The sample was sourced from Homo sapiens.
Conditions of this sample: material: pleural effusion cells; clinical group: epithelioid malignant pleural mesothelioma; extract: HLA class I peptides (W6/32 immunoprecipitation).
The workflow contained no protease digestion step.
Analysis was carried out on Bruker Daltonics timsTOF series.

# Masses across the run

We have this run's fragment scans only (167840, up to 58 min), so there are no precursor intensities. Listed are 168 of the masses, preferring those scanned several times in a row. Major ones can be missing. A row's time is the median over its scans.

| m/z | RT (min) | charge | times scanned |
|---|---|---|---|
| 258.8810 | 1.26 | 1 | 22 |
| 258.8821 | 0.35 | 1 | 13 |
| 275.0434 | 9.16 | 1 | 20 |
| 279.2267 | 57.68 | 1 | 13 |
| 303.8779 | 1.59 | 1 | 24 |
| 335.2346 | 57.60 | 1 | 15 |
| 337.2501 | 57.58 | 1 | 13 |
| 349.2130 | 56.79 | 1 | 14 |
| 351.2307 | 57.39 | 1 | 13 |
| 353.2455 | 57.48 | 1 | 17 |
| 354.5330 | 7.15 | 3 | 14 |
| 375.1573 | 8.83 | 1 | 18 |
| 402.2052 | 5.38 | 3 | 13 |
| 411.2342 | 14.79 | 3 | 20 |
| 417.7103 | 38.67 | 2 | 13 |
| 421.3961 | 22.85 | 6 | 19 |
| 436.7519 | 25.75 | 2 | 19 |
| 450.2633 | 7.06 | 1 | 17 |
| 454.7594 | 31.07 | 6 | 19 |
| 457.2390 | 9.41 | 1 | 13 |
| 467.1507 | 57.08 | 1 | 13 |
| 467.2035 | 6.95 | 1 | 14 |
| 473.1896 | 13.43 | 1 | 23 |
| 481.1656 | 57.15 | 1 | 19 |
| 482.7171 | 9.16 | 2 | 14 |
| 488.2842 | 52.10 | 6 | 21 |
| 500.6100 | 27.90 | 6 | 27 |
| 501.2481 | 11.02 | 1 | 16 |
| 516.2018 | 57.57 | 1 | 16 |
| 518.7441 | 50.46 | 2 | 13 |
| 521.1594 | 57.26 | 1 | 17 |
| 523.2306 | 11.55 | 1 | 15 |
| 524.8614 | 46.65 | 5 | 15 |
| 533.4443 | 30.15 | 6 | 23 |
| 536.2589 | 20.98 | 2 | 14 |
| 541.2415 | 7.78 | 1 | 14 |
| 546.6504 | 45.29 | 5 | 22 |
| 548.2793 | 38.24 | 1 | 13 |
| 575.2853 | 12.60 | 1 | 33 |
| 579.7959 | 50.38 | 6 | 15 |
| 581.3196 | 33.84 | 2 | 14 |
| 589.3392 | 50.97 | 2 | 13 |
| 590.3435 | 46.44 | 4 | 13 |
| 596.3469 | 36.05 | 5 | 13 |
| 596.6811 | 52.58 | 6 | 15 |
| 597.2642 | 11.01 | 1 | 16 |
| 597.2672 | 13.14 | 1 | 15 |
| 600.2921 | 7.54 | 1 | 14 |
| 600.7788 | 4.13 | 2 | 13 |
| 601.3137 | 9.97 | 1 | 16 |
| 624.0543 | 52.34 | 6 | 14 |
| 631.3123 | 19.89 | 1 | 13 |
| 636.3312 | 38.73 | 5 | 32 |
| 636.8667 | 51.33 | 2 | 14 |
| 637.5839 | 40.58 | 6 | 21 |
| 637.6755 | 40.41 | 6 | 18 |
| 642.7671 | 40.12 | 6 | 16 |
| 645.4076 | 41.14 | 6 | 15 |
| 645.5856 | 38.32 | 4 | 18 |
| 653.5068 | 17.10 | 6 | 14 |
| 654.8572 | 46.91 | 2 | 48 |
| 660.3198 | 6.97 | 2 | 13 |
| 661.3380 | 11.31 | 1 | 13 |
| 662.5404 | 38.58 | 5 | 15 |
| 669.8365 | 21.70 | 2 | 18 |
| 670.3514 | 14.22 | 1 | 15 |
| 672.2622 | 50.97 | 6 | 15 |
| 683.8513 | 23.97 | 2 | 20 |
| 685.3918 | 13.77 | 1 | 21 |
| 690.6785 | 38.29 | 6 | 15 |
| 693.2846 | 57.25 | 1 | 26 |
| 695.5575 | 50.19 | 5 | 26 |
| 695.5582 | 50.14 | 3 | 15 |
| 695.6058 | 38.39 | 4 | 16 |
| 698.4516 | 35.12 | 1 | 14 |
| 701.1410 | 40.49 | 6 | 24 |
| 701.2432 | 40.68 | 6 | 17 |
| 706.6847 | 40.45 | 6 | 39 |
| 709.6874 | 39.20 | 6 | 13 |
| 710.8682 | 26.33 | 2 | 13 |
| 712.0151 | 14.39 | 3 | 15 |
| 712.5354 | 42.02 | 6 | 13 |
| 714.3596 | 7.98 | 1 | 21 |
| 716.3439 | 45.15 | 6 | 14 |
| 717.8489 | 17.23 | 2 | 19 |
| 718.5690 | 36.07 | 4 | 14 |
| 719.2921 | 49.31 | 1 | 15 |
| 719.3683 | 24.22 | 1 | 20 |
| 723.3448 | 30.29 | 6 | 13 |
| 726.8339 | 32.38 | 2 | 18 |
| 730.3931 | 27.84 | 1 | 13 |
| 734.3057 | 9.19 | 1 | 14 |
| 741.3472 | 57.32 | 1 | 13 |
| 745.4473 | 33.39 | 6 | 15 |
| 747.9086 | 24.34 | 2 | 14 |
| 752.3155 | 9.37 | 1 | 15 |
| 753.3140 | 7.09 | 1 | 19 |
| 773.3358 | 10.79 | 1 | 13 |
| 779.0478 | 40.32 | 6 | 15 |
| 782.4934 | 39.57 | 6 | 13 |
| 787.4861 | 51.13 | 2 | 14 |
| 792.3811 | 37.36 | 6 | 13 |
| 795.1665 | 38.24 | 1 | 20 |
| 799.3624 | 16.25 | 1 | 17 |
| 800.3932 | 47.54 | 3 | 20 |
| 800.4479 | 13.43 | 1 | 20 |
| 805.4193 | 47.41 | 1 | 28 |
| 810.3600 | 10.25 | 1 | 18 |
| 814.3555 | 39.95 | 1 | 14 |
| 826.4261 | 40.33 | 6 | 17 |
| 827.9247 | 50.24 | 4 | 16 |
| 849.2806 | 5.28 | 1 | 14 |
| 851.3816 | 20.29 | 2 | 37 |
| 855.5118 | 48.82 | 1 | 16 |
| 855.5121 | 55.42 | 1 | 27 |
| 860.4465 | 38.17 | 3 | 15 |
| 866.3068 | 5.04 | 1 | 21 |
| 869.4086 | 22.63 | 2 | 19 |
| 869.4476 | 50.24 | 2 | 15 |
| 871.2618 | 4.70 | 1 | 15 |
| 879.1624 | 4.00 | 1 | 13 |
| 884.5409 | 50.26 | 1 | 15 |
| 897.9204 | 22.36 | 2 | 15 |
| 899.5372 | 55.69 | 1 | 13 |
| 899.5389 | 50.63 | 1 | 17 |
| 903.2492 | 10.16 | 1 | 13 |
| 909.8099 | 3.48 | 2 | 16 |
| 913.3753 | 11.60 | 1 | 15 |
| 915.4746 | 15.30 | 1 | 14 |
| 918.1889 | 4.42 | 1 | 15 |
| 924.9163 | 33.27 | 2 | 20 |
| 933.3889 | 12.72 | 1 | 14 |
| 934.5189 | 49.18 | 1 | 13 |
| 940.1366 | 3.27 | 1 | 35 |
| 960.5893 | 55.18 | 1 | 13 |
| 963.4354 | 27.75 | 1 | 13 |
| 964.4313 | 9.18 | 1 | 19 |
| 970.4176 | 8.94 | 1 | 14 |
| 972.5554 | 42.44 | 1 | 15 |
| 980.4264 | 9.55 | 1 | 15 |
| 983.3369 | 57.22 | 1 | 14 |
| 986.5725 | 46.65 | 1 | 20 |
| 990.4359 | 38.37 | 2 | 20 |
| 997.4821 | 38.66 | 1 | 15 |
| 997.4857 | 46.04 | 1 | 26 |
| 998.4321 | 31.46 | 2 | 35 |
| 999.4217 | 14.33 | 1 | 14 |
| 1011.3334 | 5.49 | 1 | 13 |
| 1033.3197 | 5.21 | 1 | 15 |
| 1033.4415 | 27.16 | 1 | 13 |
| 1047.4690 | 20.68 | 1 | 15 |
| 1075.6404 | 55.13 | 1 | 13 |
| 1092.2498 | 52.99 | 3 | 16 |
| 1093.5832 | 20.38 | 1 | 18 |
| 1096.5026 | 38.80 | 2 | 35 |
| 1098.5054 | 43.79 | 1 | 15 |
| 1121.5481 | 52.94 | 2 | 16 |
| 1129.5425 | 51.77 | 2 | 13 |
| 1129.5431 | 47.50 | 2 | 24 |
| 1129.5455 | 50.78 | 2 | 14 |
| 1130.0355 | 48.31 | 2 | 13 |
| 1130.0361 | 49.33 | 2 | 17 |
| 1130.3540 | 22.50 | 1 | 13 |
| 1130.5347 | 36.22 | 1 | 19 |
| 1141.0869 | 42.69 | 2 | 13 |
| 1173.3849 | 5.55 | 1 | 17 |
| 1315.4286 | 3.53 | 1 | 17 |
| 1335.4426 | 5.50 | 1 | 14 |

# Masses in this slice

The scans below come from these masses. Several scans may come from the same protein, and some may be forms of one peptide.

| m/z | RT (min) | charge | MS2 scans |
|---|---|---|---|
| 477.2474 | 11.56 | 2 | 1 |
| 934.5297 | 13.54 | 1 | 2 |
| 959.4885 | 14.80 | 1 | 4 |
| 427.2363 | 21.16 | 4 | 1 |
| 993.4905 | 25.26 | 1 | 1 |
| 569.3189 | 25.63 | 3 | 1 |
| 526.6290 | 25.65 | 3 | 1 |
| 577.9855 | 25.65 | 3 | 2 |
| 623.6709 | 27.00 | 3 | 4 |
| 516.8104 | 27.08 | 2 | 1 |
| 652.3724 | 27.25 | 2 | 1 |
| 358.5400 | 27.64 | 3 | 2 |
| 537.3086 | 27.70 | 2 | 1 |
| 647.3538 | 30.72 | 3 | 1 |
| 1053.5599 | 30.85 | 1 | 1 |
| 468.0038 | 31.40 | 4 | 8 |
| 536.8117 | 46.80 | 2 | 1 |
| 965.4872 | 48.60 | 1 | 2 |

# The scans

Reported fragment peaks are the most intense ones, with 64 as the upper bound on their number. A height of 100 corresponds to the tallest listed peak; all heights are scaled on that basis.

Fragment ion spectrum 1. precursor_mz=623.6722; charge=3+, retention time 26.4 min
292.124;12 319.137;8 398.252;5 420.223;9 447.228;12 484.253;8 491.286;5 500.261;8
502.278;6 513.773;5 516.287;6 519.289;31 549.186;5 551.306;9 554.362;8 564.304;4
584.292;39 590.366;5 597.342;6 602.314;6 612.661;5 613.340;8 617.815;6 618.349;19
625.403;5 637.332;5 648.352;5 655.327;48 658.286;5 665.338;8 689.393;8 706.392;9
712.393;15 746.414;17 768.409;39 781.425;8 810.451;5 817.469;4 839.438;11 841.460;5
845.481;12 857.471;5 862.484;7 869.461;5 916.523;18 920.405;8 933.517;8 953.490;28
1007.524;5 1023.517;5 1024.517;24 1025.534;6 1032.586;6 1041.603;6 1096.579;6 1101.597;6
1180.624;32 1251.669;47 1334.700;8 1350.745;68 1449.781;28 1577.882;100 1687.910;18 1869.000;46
Match: YQKVVAGVANALAHKYH
Chance of being right: 0.99
Other candidates: none
Explained peaks:
  319.137 y2+ +YH
  447.228 y3+ +K
  584.292 y4+ +H
  655.327 y5+ +A
  768.409 y6+ +L
  839.438 y7+ +A
  953.490 y8+ +N
  1024.517 y9+ +A
  1180.624 y11+ +GV
  1251.669 y12+ +A
  1350.745 y13+ +V
  1449.781 y14+ +V
  1577.882 y15+ +K
  292.124 b2+ +YQ
  420.223 b3+ +K
  519.289 b4+ +V
  618.349 b5+ +V
  689.393 b6+ +A
  746.414 b7+ +G
  845.481 b8+ +V
  916.523 b9+ +A
  1101.597 b11+ +NA
  551.306 b11++
  857.471 b16++
  617.815 y12-NH3++
  590.366 a5+
  1869.000 parent+
  500.261 int AHKY
  1025.534 y9+ isotope

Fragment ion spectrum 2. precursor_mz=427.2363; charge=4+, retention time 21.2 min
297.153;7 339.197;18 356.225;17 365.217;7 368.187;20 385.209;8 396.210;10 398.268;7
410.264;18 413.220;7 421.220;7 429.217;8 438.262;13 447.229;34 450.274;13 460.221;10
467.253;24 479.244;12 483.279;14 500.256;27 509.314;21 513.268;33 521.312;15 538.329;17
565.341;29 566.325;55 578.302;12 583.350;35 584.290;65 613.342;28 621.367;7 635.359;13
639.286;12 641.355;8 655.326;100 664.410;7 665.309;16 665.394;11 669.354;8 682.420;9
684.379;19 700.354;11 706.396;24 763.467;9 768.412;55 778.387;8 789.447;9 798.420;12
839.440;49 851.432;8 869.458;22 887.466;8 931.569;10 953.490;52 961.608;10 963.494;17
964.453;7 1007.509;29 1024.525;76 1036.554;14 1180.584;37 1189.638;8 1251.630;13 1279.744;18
Relative to scan 1, this peptide measures about 163.08 Da lighter. Recurring here: that scan's y3+, y4+, y5+, y6+, y7+, y8+ and y9+. Moved by the same mass: scan 1's b7+ to 583.350 (b6+ here).
Match: QKVVAGVANALAHKYH
Chance of being right: 0.99
Other candidates: none
Explained peaks:
  447.229 y3+ +KYH
  584.290 y4+ +H
  655.326 y5+ +A
  768.412 y6+ +L
  839.440 y7+ +A
  953.490 y8+ +N
  1024.525 y9+ +A
  1251.630 y12+ +AGV
  789.447 y15++ +KVV
  356.225 b3+ +QKV
  583.350 b6+ +VAG
  682.420 b7+ +V
  429.217 y3-H2O+
  1007.509 y9-NH3+
  339.197 b3-NH3+
  438.262 b4-NH3+
  509.314 b5-NH3+
  565.341 b6-H2O+
  566.325 b6-NH3+
  664.410 b7-H2O+
  665.394 b7-NH3+
  621.367 b13-H2O++
  398.268 int KVVA
  450.274 int LAHK
  500.256 int AHKY

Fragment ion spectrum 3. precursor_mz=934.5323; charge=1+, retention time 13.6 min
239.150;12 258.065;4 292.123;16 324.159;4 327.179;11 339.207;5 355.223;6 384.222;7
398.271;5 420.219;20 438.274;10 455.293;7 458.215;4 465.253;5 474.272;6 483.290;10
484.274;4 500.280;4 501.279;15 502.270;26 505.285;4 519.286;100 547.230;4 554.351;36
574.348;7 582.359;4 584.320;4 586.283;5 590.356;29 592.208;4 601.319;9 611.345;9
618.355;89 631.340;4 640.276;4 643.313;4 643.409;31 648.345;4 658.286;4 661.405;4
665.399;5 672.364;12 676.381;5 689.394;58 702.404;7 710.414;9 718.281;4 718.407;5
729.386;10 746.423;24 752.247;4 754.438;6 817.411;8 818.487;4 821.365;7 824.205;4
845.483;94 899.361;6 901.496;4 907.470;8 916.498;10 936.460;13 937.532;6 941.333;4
Relative to scan 1, the neutral mass is about 934.47 Da lighter. The peaks in common include scan 1's b2+, b3+, b4+, b5+, b6+, b7+ and b8+. Moved by the same mass: that scan's y15+ to 643.409 (y7+ here).
Match: YQKVVAGVA
Chance of being right: 0.99
Other candidates: none
Explained peaks:
  643.409 y7+
  292.123 b2+ +YQ
  420.219 b3+ +K
  519.286 b4+ +V
  618.355 b5+ +V
  689.394 b6+ +A
  746.423 b7+ +G
  845.483 b8+ +V
  754.438 y8-NH3+
  501.279 b4-H2O+
  502.270 b4-NH3+
  601.319 b5-NH3+
  672.364 b6-NH3+
  729.386 b7-NH3+
  590.356 a5+
  661.405 a6+
  398.271 int KVVA
  455.293 int QKVV

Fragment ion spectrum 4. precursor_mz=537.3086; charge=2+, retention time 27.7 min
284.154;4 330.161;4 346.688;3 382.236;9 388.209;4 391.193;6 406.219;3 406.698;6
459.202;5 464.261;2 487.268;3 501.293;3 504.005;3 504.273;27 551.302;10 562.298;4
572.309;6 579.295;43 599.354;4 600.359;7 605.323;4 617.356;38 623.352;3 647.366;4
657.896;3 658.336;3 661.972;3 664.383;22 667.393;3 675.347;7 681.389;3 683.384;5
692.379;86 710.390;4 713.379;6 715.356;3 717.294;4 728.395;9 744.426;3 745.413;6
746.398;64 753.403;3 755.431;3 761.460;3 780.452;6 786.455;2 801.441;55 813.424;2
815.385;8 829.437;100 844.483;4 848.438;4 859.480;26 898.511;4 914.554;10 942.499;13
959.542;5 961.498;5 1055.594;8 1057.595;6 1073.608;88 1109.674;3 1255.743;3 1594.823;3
Match: HRVGEIHLL
Chance of being right: 0.99
Other candidates: none
Explained peaks:
  382.236 y3+ +HLL
  681.389 y6+ +GEI
  780.452 y7+ +V
  579.295 b5+
  692.379 b6+ +I
  346.688 b6++
  829.437 b7+ +H
  942.499 b8+ +L
  675.347 b6-NH3+
  406.219 b7-H2O++
  406.698 b7-NH3++
  551.302 a5+
  664.383 a6+
  801.441 a7+
  1073.608 parent+

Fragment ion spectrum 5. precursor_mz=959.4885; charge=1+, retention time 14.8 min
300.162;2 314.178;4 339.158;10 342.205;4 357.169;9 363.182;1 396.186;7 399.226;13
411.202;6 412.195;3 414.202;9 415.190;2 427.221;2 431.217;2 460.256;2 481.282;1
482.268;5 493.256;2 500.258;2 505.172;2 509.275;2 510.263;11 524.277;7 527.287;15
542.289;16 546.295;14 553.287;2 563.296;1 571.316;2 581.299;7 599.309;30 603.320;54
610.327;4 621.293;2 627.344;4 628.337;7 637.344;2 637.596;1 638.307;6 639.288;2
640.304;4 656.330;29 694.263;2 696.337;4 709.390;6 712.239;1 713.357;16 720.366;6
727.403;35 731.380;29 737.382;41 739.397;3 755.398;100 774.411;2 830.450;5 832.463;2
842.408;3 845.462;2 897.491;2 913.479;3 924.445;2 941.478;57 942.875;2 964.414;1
Match: EVQGKGGVW
Chance of being right: 0.99
Other candidates: none
Explained peaks:
  546.295 y5+
  603.320 y6+ +G
  731.380 y7+ +Q
  830.450 y8+ +V
  357.169 b3+ +EVQ
  414.202 b4+ +G
  542.289 b5+ +K
  599.309 b6+ +G
  656.330 b7+ +G
  755.398 b8+ +V
  396.186 b4-H2O+
  524.277 b5-H2O+
  581.299 b6-H2O+
  737.382 b8-H2O+
  571.316 a6+
  628.337 a7+
  727.403 a8+
  941.478 parent-H2O+
  300.162 int GKGG
  314.178 int QGK
  342.205 int KGGV

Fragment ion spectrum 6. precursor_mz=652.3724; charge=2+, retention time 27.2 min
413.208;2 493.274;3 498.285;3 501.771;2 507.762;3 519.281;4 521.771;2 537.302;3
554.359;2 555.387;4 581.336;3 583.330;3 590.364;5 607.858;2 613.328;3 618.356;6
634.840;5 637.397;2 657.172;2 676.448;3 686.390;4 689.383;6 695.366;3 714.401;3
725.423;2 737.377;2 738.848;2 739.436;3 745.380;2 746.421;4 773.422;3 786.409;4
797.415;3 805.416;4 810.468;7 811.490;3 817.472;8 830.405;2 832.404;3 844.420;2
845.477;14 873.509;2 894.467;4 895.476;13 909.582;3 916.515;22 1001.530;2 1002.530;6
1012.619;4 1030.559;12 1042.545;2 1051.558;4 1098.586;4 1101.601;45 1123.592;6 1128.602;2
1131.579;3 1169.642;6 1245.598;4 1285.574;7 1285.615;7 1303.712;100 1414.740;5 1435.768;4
Compared with scan 3, the neutral mass is about 369.21 Da heavier. Recurring here: that scan's b4+, b5+, b6+, b7+ and b8+. Moved by the same mass: that scan's y7+ to 1012.619 (y11+ here).
Match: YQKVVAGVANALA
Chance of being right: 0.99
Other candidates: none
Explained peaks:
  686.390 y8+
  1012.619 y11+ +KVV
  519.281 b4+
  618.356 b5+ +V
  689.383 b6+ +A
  746.421 b7+ +G
  845.477 b8+ +V
  916.515 b9+ +A
  1030.559 b10+ +N
  1101.601 b11+ +A
  607.858 b12++ +L
  498.285 y11-NH3++
  590.364 a5+
  1303.712 parent+

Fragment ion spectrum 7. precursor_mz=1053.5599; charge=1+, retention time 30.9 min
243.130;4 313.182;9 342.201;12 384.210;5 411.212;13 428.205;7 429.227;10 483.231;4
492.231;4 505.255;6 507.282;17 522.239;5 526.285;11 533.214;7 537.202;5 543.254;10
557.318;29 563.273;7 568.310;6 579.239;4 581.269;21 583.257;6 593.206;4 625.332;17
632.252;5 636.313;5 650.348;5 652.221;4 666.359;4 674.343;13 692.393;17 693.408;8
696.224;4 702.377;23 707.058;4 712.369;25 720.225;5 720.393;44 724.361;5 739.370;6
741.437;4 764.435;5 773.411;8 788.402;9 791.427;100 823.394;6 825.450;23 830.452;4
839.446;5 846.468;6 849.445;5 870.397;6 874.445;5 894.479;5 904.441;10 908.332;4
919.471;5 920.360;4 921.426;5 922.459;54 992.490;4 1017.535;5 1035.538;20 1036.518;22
Match: EVISKYAML
Chance of being right: 0.99
Other candidates: none
Explained peaks:
  625.332 y5+
  712.369 y6+ +S
  825.450 y7+ +I
  342.201 b3+ +EVI
  429.227 b4+ +S
  557.318 b5+ +K
  720.393 b6+ +Y
  791.427 b7+ +A
  922.459 b8+ +M
  411.212 b4-H2O+
  702.377 b6-H2O+
  773.411 b7-H2O+
  904.441 b8-H2O+
  692.393 a6+
  894.479 a8+
  1035.538 parent-H2O+
  1036.518 parent-NH3+
  693.408 a6+ isotope

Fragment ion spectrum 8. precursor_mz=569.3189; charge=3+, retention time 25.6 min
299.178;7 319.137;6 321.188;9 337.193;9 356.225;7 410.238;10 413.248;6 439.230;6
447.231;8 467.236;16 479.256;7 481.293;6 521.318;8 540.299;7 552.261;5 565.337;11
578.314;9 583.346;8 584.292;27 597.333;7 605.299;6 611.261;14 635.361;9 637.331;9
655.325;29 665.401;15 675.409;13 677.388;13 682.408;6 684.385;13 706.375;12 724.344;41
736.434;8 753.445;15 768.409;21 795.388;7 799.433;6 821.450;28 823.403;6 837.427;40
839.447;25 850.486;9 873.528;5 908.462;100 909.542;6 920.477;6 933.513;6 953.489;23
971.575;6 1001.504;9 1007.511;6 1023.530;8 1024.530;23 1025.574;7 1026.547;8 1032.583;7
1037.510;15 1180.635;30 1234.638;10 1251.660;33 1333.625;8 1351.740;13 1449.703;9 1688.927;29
Same neutral mass as scan 2, at another charge, but 4 min later. Shared peaks include that scan's b7+, y3+, y4+, y5+, y6+, y7+, y8+ and y9+.
Match: QKVVAGVANALAHKYH
Chance of being right: 0.99
Other candidates: none
Explained peaks:
  319.137 y2+ +YH
  447.231 y3+ +K
  584.292 y4+ +H
  655.325 y5+ +A
  768.409 y6+ +L
  839.447 y7+ +A
  953.489 y8+ +N
  1024.530 y9+ +A
  1180.635 y11+ +GV
  1251.660 y12+ +A
  356.225 b3+ +QKV
  583.346 b6+ +VAG
  682.408 b7+ +V
  753.445 b8+ +A
  1007.511 y9-NH3+
  1234.638 y12-NH3+
  565.337 b6-H2O+
  665.401 b7-NH3+
  736.434 b8-NH3+
  850.486 b9-NH3+
  337.193 int AHK

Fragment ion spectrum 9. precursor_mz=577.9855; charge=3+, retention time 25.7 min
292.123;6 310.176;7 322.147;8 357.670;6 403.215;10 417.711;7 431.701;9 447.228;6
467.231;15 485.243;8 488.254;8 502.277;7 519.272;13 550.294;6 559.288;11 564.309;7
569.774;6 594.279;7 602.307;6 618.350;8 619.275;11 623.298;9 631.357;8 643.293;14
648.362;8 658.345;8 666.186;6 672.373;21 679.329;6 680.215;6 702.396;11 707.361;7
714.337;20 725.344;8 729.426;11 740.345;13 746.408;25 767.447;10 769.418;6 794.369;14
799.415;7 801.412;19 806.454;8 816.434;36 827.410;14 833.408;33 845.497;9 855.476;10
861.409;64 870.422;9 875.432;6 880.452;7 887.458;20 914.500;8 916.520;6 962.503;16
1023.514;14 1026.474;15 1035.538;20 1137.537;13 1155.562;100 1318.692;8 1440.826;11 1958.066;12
Compared with scan 1, this peptide measures about 137.06 Da lighter. Recurring here: scan 1's b2+, b5+, b7+, b8+ and b9+. Moved by the same mass: scan 1's y3+ to 310.176 (y2+ here), y4+ to 447.228 (y3+ here), y6+ to 631.357 (y5+ here), y8+ to 816.434 (y7+ here), y9+ to 887.458 (y8+ here).
Match: YQKVVAGVANALAHKY
Chance of being right: 0.99
Other candidates: none
Explained peaks:
  310.176 y2+ +KY
  447.228 y3+ +H
  631.357 y5+ +LA
  702.396 y6+ +A
  816.434 y7+ +N
  887.458 y8+ +A
  1440.826 y14+
  292.123 b2+ +YQ
  519.272 b4+ +KV
  618.350 b5+ +V
  746.408 b7+ +AG
  845.497 b8+ +V
  916.520 b9+ +A
  799.415 y7-NH3+
  870.422 y8-NH3+
  485.243 y9-NH3++
  648.362 y13-NH3++
  502.277 b4-NH3+
  672.373 b6-NH3+
  767.447 b15-NH3++
Probably co-isolated: EILELAGNAAR (2+), giving y5+ 488.254, y6+ 559.288, y8+ 801.412, y9+ 914.500

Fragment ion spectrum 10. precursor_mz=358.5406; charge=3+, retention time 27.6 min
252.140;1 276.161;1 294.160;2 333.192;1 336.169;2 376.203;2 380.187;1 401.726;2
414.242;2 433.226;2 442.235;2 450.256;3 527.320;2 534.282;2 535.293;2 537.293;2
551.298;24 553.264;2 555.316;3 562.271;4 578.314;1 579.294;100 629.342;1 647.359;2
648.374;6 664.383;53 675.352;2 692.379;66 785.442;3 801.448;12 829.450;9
The same neutral mass as scan 4, at another charge and at about the same time. The peaks in common include scan 4's b5+, b6+ and b7+.
Match: HRVGEIHLL
Chance of being right: 0.98
Other candidates: none
Explained peaks:
  294.160 b2+ +HR
  450.256 b4+ +VG
  579.294 b5+ +E
  692.379 b6+ +I
  829.450 b7+ +H
  276.161 b2-H2O+
  376.203 b3-NH3+
  433.226 b4-NH3+
  562.271 b5-NH3+
  675.352 b6-NH3+
  551.298 a5+
  664.383 a6+
  801.448 a7+
  380.187 int EIH
  442.235 int RVGE

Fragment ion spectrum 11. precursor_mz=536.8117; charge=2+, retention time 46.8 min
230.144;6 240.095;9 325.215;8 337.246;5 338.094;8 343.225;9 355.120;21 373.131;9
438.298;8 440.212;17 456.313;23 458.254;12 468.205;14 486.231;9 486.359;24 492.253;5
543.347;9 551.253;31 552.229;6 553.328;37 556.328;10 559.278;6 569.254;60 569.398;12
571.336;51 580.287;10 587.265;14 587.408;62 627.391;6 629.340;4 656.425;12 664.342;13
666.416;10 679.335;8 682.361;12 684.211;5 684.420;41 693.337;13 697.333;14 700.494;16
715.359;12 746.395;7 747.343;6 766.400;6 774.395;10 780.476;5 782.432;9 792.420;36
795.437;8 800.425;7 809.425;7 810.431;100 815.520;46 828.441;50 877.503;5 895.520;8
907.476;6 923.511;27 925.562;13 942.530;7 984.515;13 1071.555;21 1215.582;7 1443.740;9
Match: EQDLTKLLL
Chance of being right: 0.99
Other candidates: none
Explained peaks:
  486.359 y4+
  587.408 y5+ +T
  700.494 y6+ +L
  815.520 y7+ +D
  373.131 b3+ +EQD
  587.265 b5+ +LT
  715.359 b6+ +K
  828.441 b7+ +L
  569.398 y5-H2O+
  925.562 y8-H2O+
  240.095 b2-H2O+
  355.120 b3-H2O+
  468.205 b4-H2O+
  569.254 b5-H2O+
  810.431 b7-H2O+
  923.511 b8-H2O+
  559.278 a5+
  456.313 int LTKL
  458.254 int DLTK

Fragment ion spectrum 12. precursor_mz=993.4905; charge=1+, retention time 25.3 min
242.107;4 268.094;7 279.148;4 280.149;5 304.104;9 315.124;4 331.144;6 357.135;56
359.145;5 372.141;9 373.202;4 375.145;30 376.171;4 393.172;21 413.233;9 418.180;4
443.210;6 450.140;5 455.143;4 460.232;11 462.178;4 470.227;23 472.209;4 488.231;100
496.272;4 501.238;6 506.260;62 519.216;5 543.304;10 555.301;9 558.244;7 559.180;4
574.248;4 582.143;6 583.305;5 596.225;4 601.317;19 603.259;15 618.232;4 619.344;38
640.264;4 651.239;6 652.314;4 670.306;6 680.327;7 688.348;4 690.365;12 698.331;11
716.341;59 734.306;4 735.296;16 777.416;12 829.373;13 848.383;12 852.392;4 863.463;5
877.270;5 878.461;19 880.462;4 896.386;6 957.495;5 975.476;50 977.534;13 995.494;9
Match: DTSAILDMK
Chance of being right: 0.99
Other candidates: none
Explained peaks:
  393.172 y3+ +DMK
  506.260 y4+ +L
  619.344 y5+ +I
  690.365 y6+ +A
  777.416 y7+ +S
  878.461 y8+ +T
  304.104 b3+ +DTS
  375.145 b4+ +A
  488.231 b5+ +I
  601.317 b6+ +L
  716.341 b7+ +D
  357.135 b4-H2O+
  470.227 b5-H2O+
  583.305 b6-H2O+
  698.331 b7-H2O+
  829.373 b8-H2O+
  460.232 a5+
  688.348 a7+
  975.476 parent-H2O+
  373.202 int TSAI
  413.233 int AILD

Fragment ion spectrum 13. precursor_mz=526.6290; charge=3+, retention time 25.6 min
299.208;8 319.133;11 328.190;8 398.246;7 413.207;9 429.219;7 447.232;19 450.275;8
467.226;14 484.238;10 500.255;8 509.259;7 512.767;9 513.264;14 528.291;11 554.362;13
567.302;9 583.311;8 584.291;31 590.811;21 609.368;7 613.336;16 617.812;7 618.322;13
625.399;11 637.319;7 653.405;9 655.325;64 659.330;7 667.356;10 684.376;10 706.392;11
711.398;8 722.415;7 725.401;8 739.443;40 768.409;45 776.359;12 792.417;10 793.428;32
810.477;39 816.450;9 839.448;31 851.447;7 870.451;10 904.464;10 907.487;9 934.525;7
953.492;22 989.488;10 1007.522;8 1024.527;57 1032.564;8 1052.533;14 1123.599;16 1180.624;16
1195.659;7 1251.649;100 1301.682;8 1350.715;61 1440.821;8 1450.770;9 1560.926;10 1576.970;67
Against scan 2, the neutral mass is about 128.05 Da lighter. Recurring here: that scan's y3+, y4+, y5+, y6+, y7+, y8+, y9+ and y12+. Moved by the same mass: scan 2's b7+ to 554.362 (b6+ here).
Match: KVVAGVANALAHKYH
Chance of being right: 0.99
Other candidates: none
Explained peaks:
  447.232 y3+ +KYH
  584.291 y4+ +H
  655.325 y5+ +A
  768.409 y6+ +L
  839.448 y7+ +A
  953.492 y8+ +N
  1024.527 y9+ +A
  512.767 y9++
  1123.599 y10+ +V
  1180.624 y11+ +G
  590.811 y11++
  1251.649 y12+ +A
  1350.715 y13+ +V
  725.401 y14++ +V
  554.362 b6+
  625.399 b7+ +A
  739.443 b8+ +N
  810.477 b9+ +A
  429.219 y3-H2O+
  617.812 y12-NH3++
  667.356 y13-NH3++
  722.415 b8-NH3+
  450.275 int LAHK
  500.255 int AHKY

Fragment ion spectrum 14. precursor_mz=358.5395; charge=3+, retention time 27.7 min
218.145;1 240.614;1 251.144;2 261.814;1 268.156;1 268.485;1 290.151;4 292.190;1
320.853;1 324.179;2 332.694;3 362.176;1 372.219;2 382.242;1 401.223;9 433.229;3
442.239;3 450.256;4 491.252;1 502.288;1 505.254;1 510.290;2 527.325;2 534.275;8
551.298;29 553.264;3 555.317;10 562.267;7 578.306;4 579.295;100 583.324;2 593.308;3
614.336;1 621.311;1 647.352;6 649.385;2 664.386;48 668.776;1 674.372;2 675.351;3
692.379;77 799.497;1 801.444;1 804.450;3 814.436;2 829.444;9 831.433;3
Same precursor as scan 10 and at about the same time. The peaks in common include scan 10's b4+, b5+, b6+ and b7+.
Match: HRVGEIHLL
Chance of being right: 0.85
Other candidates: none
Explained peaks:
  382.242 y3+ +HLL
  450.256 b4+
  579.295 b5+ +E
  290.151 b5++
  692.379 b6+ +I
  829.444 b7+ +H
  433.229 b4-NH3+
  562.267 b5-NH3+
  674.372 b6-H2O+
  675.351 b6-NH3+
  551.298 a5+
  664.386 a6+
  801.444 a7+
  251.144 int IH
  442.239 int RVGE

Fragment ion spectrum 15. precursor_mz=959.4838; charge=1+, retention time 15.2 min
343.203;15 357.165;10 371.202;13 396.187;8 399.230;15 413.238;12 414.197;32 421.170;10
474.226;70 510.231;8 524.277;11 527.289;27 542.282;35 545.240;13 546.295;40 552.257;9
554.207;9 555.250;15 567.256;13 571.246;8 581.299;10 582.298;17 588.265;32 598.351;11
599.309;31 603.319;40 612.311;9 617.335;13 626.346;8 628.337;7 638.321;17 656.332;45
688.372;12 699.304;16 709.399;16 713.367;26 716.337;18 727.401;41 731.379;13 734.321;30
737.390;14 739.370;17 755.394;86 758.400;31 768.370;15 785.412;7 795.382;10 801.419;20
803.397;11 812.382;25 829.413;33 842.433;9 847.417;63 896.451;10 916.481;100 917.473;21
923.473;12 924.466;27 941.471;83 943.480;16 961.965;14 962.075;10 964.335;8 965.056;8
The same precursor as scan 5 and at about the same time. The peaks in common include scan 5's b4+, b5+, b6+, b7+, b8+, y5+, y6+ and y7+.
Match: EVQGKGGVW
Chance of being right: 0.99
Other candidates: none
Explained peaks:
  546.295 y5+
  603.319 y6+ +G
  731.379 y7+ +Q
  357.165 b3+ +EVQ
  414.197 b4+ +G
  542.282 b5+ +K
  599.309 b6+ +G
  656.332 b7+ +G
  755.394 b8+ +V
  396.187 b4-H2O+
  524.277 b5-H2O+
  581.299 b6-H2O+
  582.298 b6-NH3+
  638.321 b7-H2O+
  737.390 b8-H2O+
  628.337 a7+
  727.401 a8+
  941.471 parent-H2O+
  371.202 int QGKG

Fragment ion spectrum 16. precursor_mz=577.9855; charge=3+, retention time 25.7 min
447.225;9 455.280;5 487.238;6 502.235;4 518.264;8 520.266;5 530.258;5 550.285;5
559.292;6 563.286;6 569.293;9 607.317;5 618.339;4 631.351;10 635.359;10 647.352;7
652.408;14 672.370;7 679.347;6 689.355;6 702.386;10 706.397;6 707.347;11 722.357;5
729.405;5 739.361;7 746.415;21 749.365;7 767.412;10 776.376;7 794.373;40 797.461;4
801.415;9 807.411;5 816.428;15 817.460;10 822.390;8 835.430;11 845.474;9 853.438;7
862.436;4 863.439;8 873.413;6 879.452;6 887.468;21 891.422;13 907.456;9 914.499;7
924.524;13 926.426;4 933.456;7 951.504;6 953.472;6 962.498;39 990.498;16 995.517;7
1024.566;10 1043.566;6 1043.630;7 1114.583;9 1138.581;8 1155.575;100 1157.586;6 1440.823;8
The same precursor as scan 9 and at about the same time. Recurring here: that scan's b5+, b7+, y3+, y5+, y6+, y7+, y8+ and y14+.
Match: YQKVVAGVANALAHKY
Chance of being right: 0.99
Other candidates: none
Explained peaks:
  447.225 y3+ +HKY
  518.264 y4+ +A
  631.351 y5+ +L
  702.386 y6+ +A
  816.428 y7+ +N
  887.468 y8+ +A
  1043.566 y10+ +GV
  1114.583 y11+ +A
  607.317 y12++ +V
  1440.823 y14+ +KV
  618.339 b5+
  746.415 b7+ +AG
  845.474 b8+ +V
  672.370 b6-NH3+
  729.405 b7-NH3+
  767.412 b15-NH3++

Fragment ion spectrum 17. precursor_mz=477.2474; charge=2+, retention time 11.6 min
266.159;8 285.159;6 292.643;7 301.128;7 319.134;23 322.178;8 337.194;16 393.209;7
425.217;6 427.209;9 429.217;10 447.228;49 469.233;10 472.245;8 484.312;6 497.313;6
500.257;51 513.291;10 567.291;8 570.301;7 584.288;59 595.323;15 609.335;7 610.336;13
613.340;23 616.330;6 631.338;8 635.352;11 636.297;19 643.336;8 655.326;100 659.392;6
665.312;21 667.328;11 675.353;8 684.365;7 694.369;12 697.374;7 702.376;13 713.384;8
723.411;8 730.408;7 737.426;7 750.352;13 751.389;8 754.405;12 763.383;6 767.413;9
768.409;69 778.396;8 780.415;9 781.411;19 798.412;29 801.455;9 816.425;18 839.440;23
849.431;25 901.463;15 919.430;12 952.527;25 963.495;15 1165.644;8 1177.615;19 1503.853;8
Compared with scan 13, this peptide measures about 624.38 Da lighter. The peaks in common include scan 13's y3+, y4+, y5+, y6+ and y7+.
Match: NALAHKYH
Chance of being right: 0.99
Other candidates: none
Explained peaks:
  319.134 y2+ +YH
  447.228 y3+ +K
  584.288 y4+ +H
  292.643 y4++
  655.326 y5+ +A
  768.409 y6+ +L
  839.440 y7+ +A
  635.352 b6+
  798.412 b7+ +Y
  301.128 y2-H2O+
  429.217 y3-H2O+
  751.389 y6-NH3+
  780.415 b7-H2O+
  266.159 int HK
  322.178 int LAH
  337.194 int AHK
  500.257 int AHKY

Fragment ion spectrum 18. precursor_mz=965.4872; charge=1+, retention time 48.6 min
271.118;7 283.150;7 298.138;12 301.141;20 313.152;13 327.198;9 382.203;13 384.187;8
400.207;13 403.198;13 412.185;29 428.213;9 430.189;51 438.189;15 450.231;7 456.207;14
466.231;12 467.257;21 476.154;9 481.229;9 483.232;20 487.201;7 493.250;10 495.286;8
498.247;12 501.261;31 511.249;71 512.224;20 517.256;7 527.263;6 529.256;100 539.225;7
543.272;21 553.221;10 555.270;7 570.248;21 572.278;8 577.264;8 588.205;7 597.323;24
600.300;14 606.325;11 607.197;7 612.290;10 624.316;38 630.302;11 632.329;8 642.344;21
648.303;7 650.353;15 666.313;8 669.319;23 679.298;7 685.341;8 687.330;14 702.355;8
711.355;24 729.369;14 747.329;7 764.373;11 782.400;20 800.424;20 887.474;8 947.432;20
Match: ESVNVLSAF
Chance of being right: 0.95
Other candidates: none
Explained peaks:
  650.353 y6+
  430.189 b4+
  529.256 b5+ +V
  642.344 b6+ +L
  729.369 b7+ +S
  800.424 b8+ +A
  632.329 y6-H2O+
  412.185 b4-H2O+
  511.249 b5-H2O+
  512.224 b5-NH3+
  624.316 b6-H2O+
  711.355 b7-H2O+
  782.400 b8-H2O+
  501.261 a5+
  327.198 int NVL

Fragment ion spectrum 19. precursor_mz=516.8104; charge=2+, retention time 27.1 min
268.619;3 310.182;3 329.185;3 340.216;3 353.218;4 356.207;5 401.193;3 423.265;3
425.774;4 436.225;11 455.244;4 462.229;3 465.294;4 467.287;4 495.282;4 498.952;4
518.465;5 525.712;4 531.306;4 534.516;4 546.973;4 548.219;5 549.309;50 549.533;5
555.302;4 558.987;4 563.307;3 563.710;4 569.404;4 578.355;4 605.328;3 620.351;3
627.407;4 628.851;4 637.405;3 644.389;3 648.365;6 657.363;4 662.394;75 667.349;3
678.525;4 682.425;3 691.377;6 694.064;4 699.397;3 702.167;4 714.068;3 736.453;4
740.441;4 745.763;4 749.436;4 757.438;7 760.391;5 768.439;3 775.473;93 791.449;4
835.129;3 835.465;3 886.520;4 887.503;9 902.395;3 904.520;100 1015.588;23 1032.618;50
Match: KEILLGRGF
Chance of being right: 0.99
Other candidates: none
Explained peaks:
  436.225 y4+
  549.309 y5+ +L
  662.394 y6+ +L
  775.473 y7+ +I
  904.520 y8+ +E
  886.520 y8-H2O+
  887.503 y8-NH3+
  353.218 b3-H2O+
  467.287 b4-NH3+
  1032.618 parent+

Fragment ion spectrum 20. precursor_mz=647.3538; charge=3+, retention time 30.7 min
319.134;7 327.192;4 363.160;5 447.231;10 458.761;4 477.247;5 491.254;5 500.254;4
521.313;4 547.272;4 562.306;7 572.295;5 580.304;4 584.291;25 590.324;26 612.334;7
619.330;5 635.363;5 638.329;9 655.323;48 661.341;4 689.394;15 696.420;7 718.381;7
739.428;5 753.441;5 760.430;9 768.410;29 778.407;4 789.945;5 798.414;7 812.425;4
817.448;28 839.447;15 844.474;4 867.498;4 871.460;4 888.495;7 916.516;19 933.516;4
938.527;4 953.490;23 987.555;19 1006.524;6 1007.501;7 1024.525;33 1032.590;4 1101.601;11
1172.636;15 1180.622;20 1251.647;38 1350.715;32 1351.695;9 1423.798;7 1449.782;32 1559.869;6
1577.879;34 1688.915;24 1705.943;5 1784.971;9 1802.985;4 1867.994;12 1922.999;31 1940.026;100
Against scan 1, this peptide measures about 71.04 Da heavier. Recurring here: that scan's y6+, y7+, y8+, y9+, y11+, y12+, y14+ and y15+. Moved by the same mass: scan 1's b2+ to 363.160 (b3+ here), b4+ to 590.324 (b5+ here), b5+ to 689.394 (b6+ here), b6+ to 760.430 (b7+ here), b7+ to 817.448 (b8+ here).
Match: AYQKVVAGVANALAHKYH
Chance of being right: 0.99
Other candidates: none
Explained peaks:
  319.134 y2+ +YH
  447.231 y3+ +K
  584.291 y4+ +H
  655.323 y5+ +A
  768.410 y6+ +L
  839.447 y7+ +A
  953.490 y8+ +N
  477.247 y8++
  1024.525 y9+ +A
  562.306 y10++ +V
  1180.622 y11+ +G
  1251.647 y12+ +A
  1350.715 y13+ +V
  1449.782 y14+ +V
  1577.879 y15+ +K
  1705.943 y16+ +Q
  363.160 b3+ +AYQ
  491.254 b4+ +K
  590.324 b5+ +V
  689.394 b6+ +V
  760.430 b7+ +A
  817.448 b8+ +G
  916.516 b9+ +V
  458.761 b9++
  987.555 b10+ +A
  1101.601 b11+ +N
  1172.636 b12+ +A
  1784.971 b17+
  1007.501 y9-NH3+
  1688.915 y16-NH3+
  1940.026 parent+
  500.254 int AHKY

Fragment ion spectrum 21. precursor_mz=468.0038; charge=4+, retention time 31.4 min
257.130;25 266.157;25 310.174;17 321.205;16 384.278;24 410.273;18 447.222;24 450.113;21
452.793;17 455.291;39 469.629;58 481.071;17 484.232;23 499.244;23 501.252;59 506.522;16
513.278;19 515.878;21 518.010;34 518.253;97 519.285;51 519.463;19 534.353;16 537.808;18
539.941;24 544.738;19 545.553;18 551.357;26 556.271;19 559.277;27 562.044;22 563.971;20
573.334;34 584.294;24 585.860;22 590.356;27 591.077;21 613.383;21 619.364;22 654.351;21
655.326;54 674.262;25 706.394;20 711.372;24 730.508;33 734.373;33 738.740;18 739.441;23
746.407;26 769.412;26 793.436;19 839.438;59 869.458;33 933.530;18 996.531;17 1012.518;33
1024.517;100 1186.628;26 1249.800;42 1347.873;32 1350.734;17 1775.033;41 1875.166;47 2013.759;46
The same neutral mass as scan 1, in a different charge state, but 5 min later. Shared peaks include that scan's b4+, b7+, y3+, y4+, y5+, y7+, y9+ and y13+.
Match: YQKVVAGVANALAHKYH
Chance of being right: 0.90
Other candidates: none
Explained peaks:
  447.222 y3+ +KYH
  584.294 y4+ +H
  655.326 y5+ +A
  839.438 y7+ +AL
  1024.517 y9+ +AN
  1350.734 y13+
  519.285 b4+
  746.407 b7+ +VAG
  1012.518 b10-H2O+
  455.291 int QKVV

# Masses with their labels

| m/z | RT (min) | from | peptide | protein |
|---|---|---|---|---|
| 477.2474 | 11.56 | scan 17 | NALAHKYH | HBB (or a close relative) |
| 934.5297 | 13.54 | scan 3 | YQKVVAGVA | HBB (or a close relative) |
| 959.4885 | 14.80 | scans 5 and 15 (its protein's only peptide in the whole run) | EVQGKGGVW | PNMA2 (rests on one peptide) |
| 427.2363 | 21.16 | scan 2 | QKVVAGVANALAHKYH | HBB (or a close relative) |
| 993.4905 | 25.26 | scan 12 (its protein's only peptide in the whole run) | DTSAILDMK | DPH7 (rests on one peptide) |
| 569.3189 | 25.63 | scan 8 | QKVVAGVANALAHKYH | HBB (or a close relative) |
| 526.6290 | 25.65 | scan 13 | KVVAGVANALAHKYH | HBB (or a close relative) |
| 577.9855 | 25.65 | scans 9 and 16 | YQKVVAGVANALAHKY | HBB (or a close relative) |
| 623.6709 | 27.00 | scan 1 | YQKVVAGVANALAHKYH | HBB (or a close relative) |
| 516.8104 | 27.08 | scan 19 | KEILLGRGF | STAT6 |
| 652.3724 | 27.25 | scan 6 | YQKVVAGVANALA | HBB (or a close relative) |
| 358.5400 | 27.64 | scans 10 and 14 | HRVGEIHLL | STAT6 |
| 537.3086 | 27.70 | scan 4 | HRVGEIHLL | STAT6 |
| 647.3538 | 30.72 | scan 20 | AYQKVVAGVANALAHKYH | HBB (or a close relative) |
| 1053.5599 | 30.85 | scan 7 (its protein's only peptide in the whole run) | EVISKYAML | DAXX (rests on one peptide) |
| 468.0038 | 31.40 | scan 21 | YQKVVAGVANALAHKYH | HBB (or a close relative) |
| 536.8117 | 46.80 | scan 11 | EQDLTKLLL | STAT6 |
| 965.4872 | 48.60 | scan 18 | ESVNVLSAF | STAT6 |

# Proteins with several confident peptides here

- Scans 1, 2, 3, 6, 8, 9, 13, 16, 17, 20 and 21: 8 peptides of Hemoglobin subunit beta (HBB, P68871). These scans cover residues 130-147 of its 147 residues. Each could also come from a close relative.
- Scans 4, 10, 11, 14, 18 and 19: 4 peptides of Signal transducer and activator of transcription 6 (STAT6, P42226). These scans cover residues 139-147, 504-512, 710-718 and 799-807 of its 847 residues.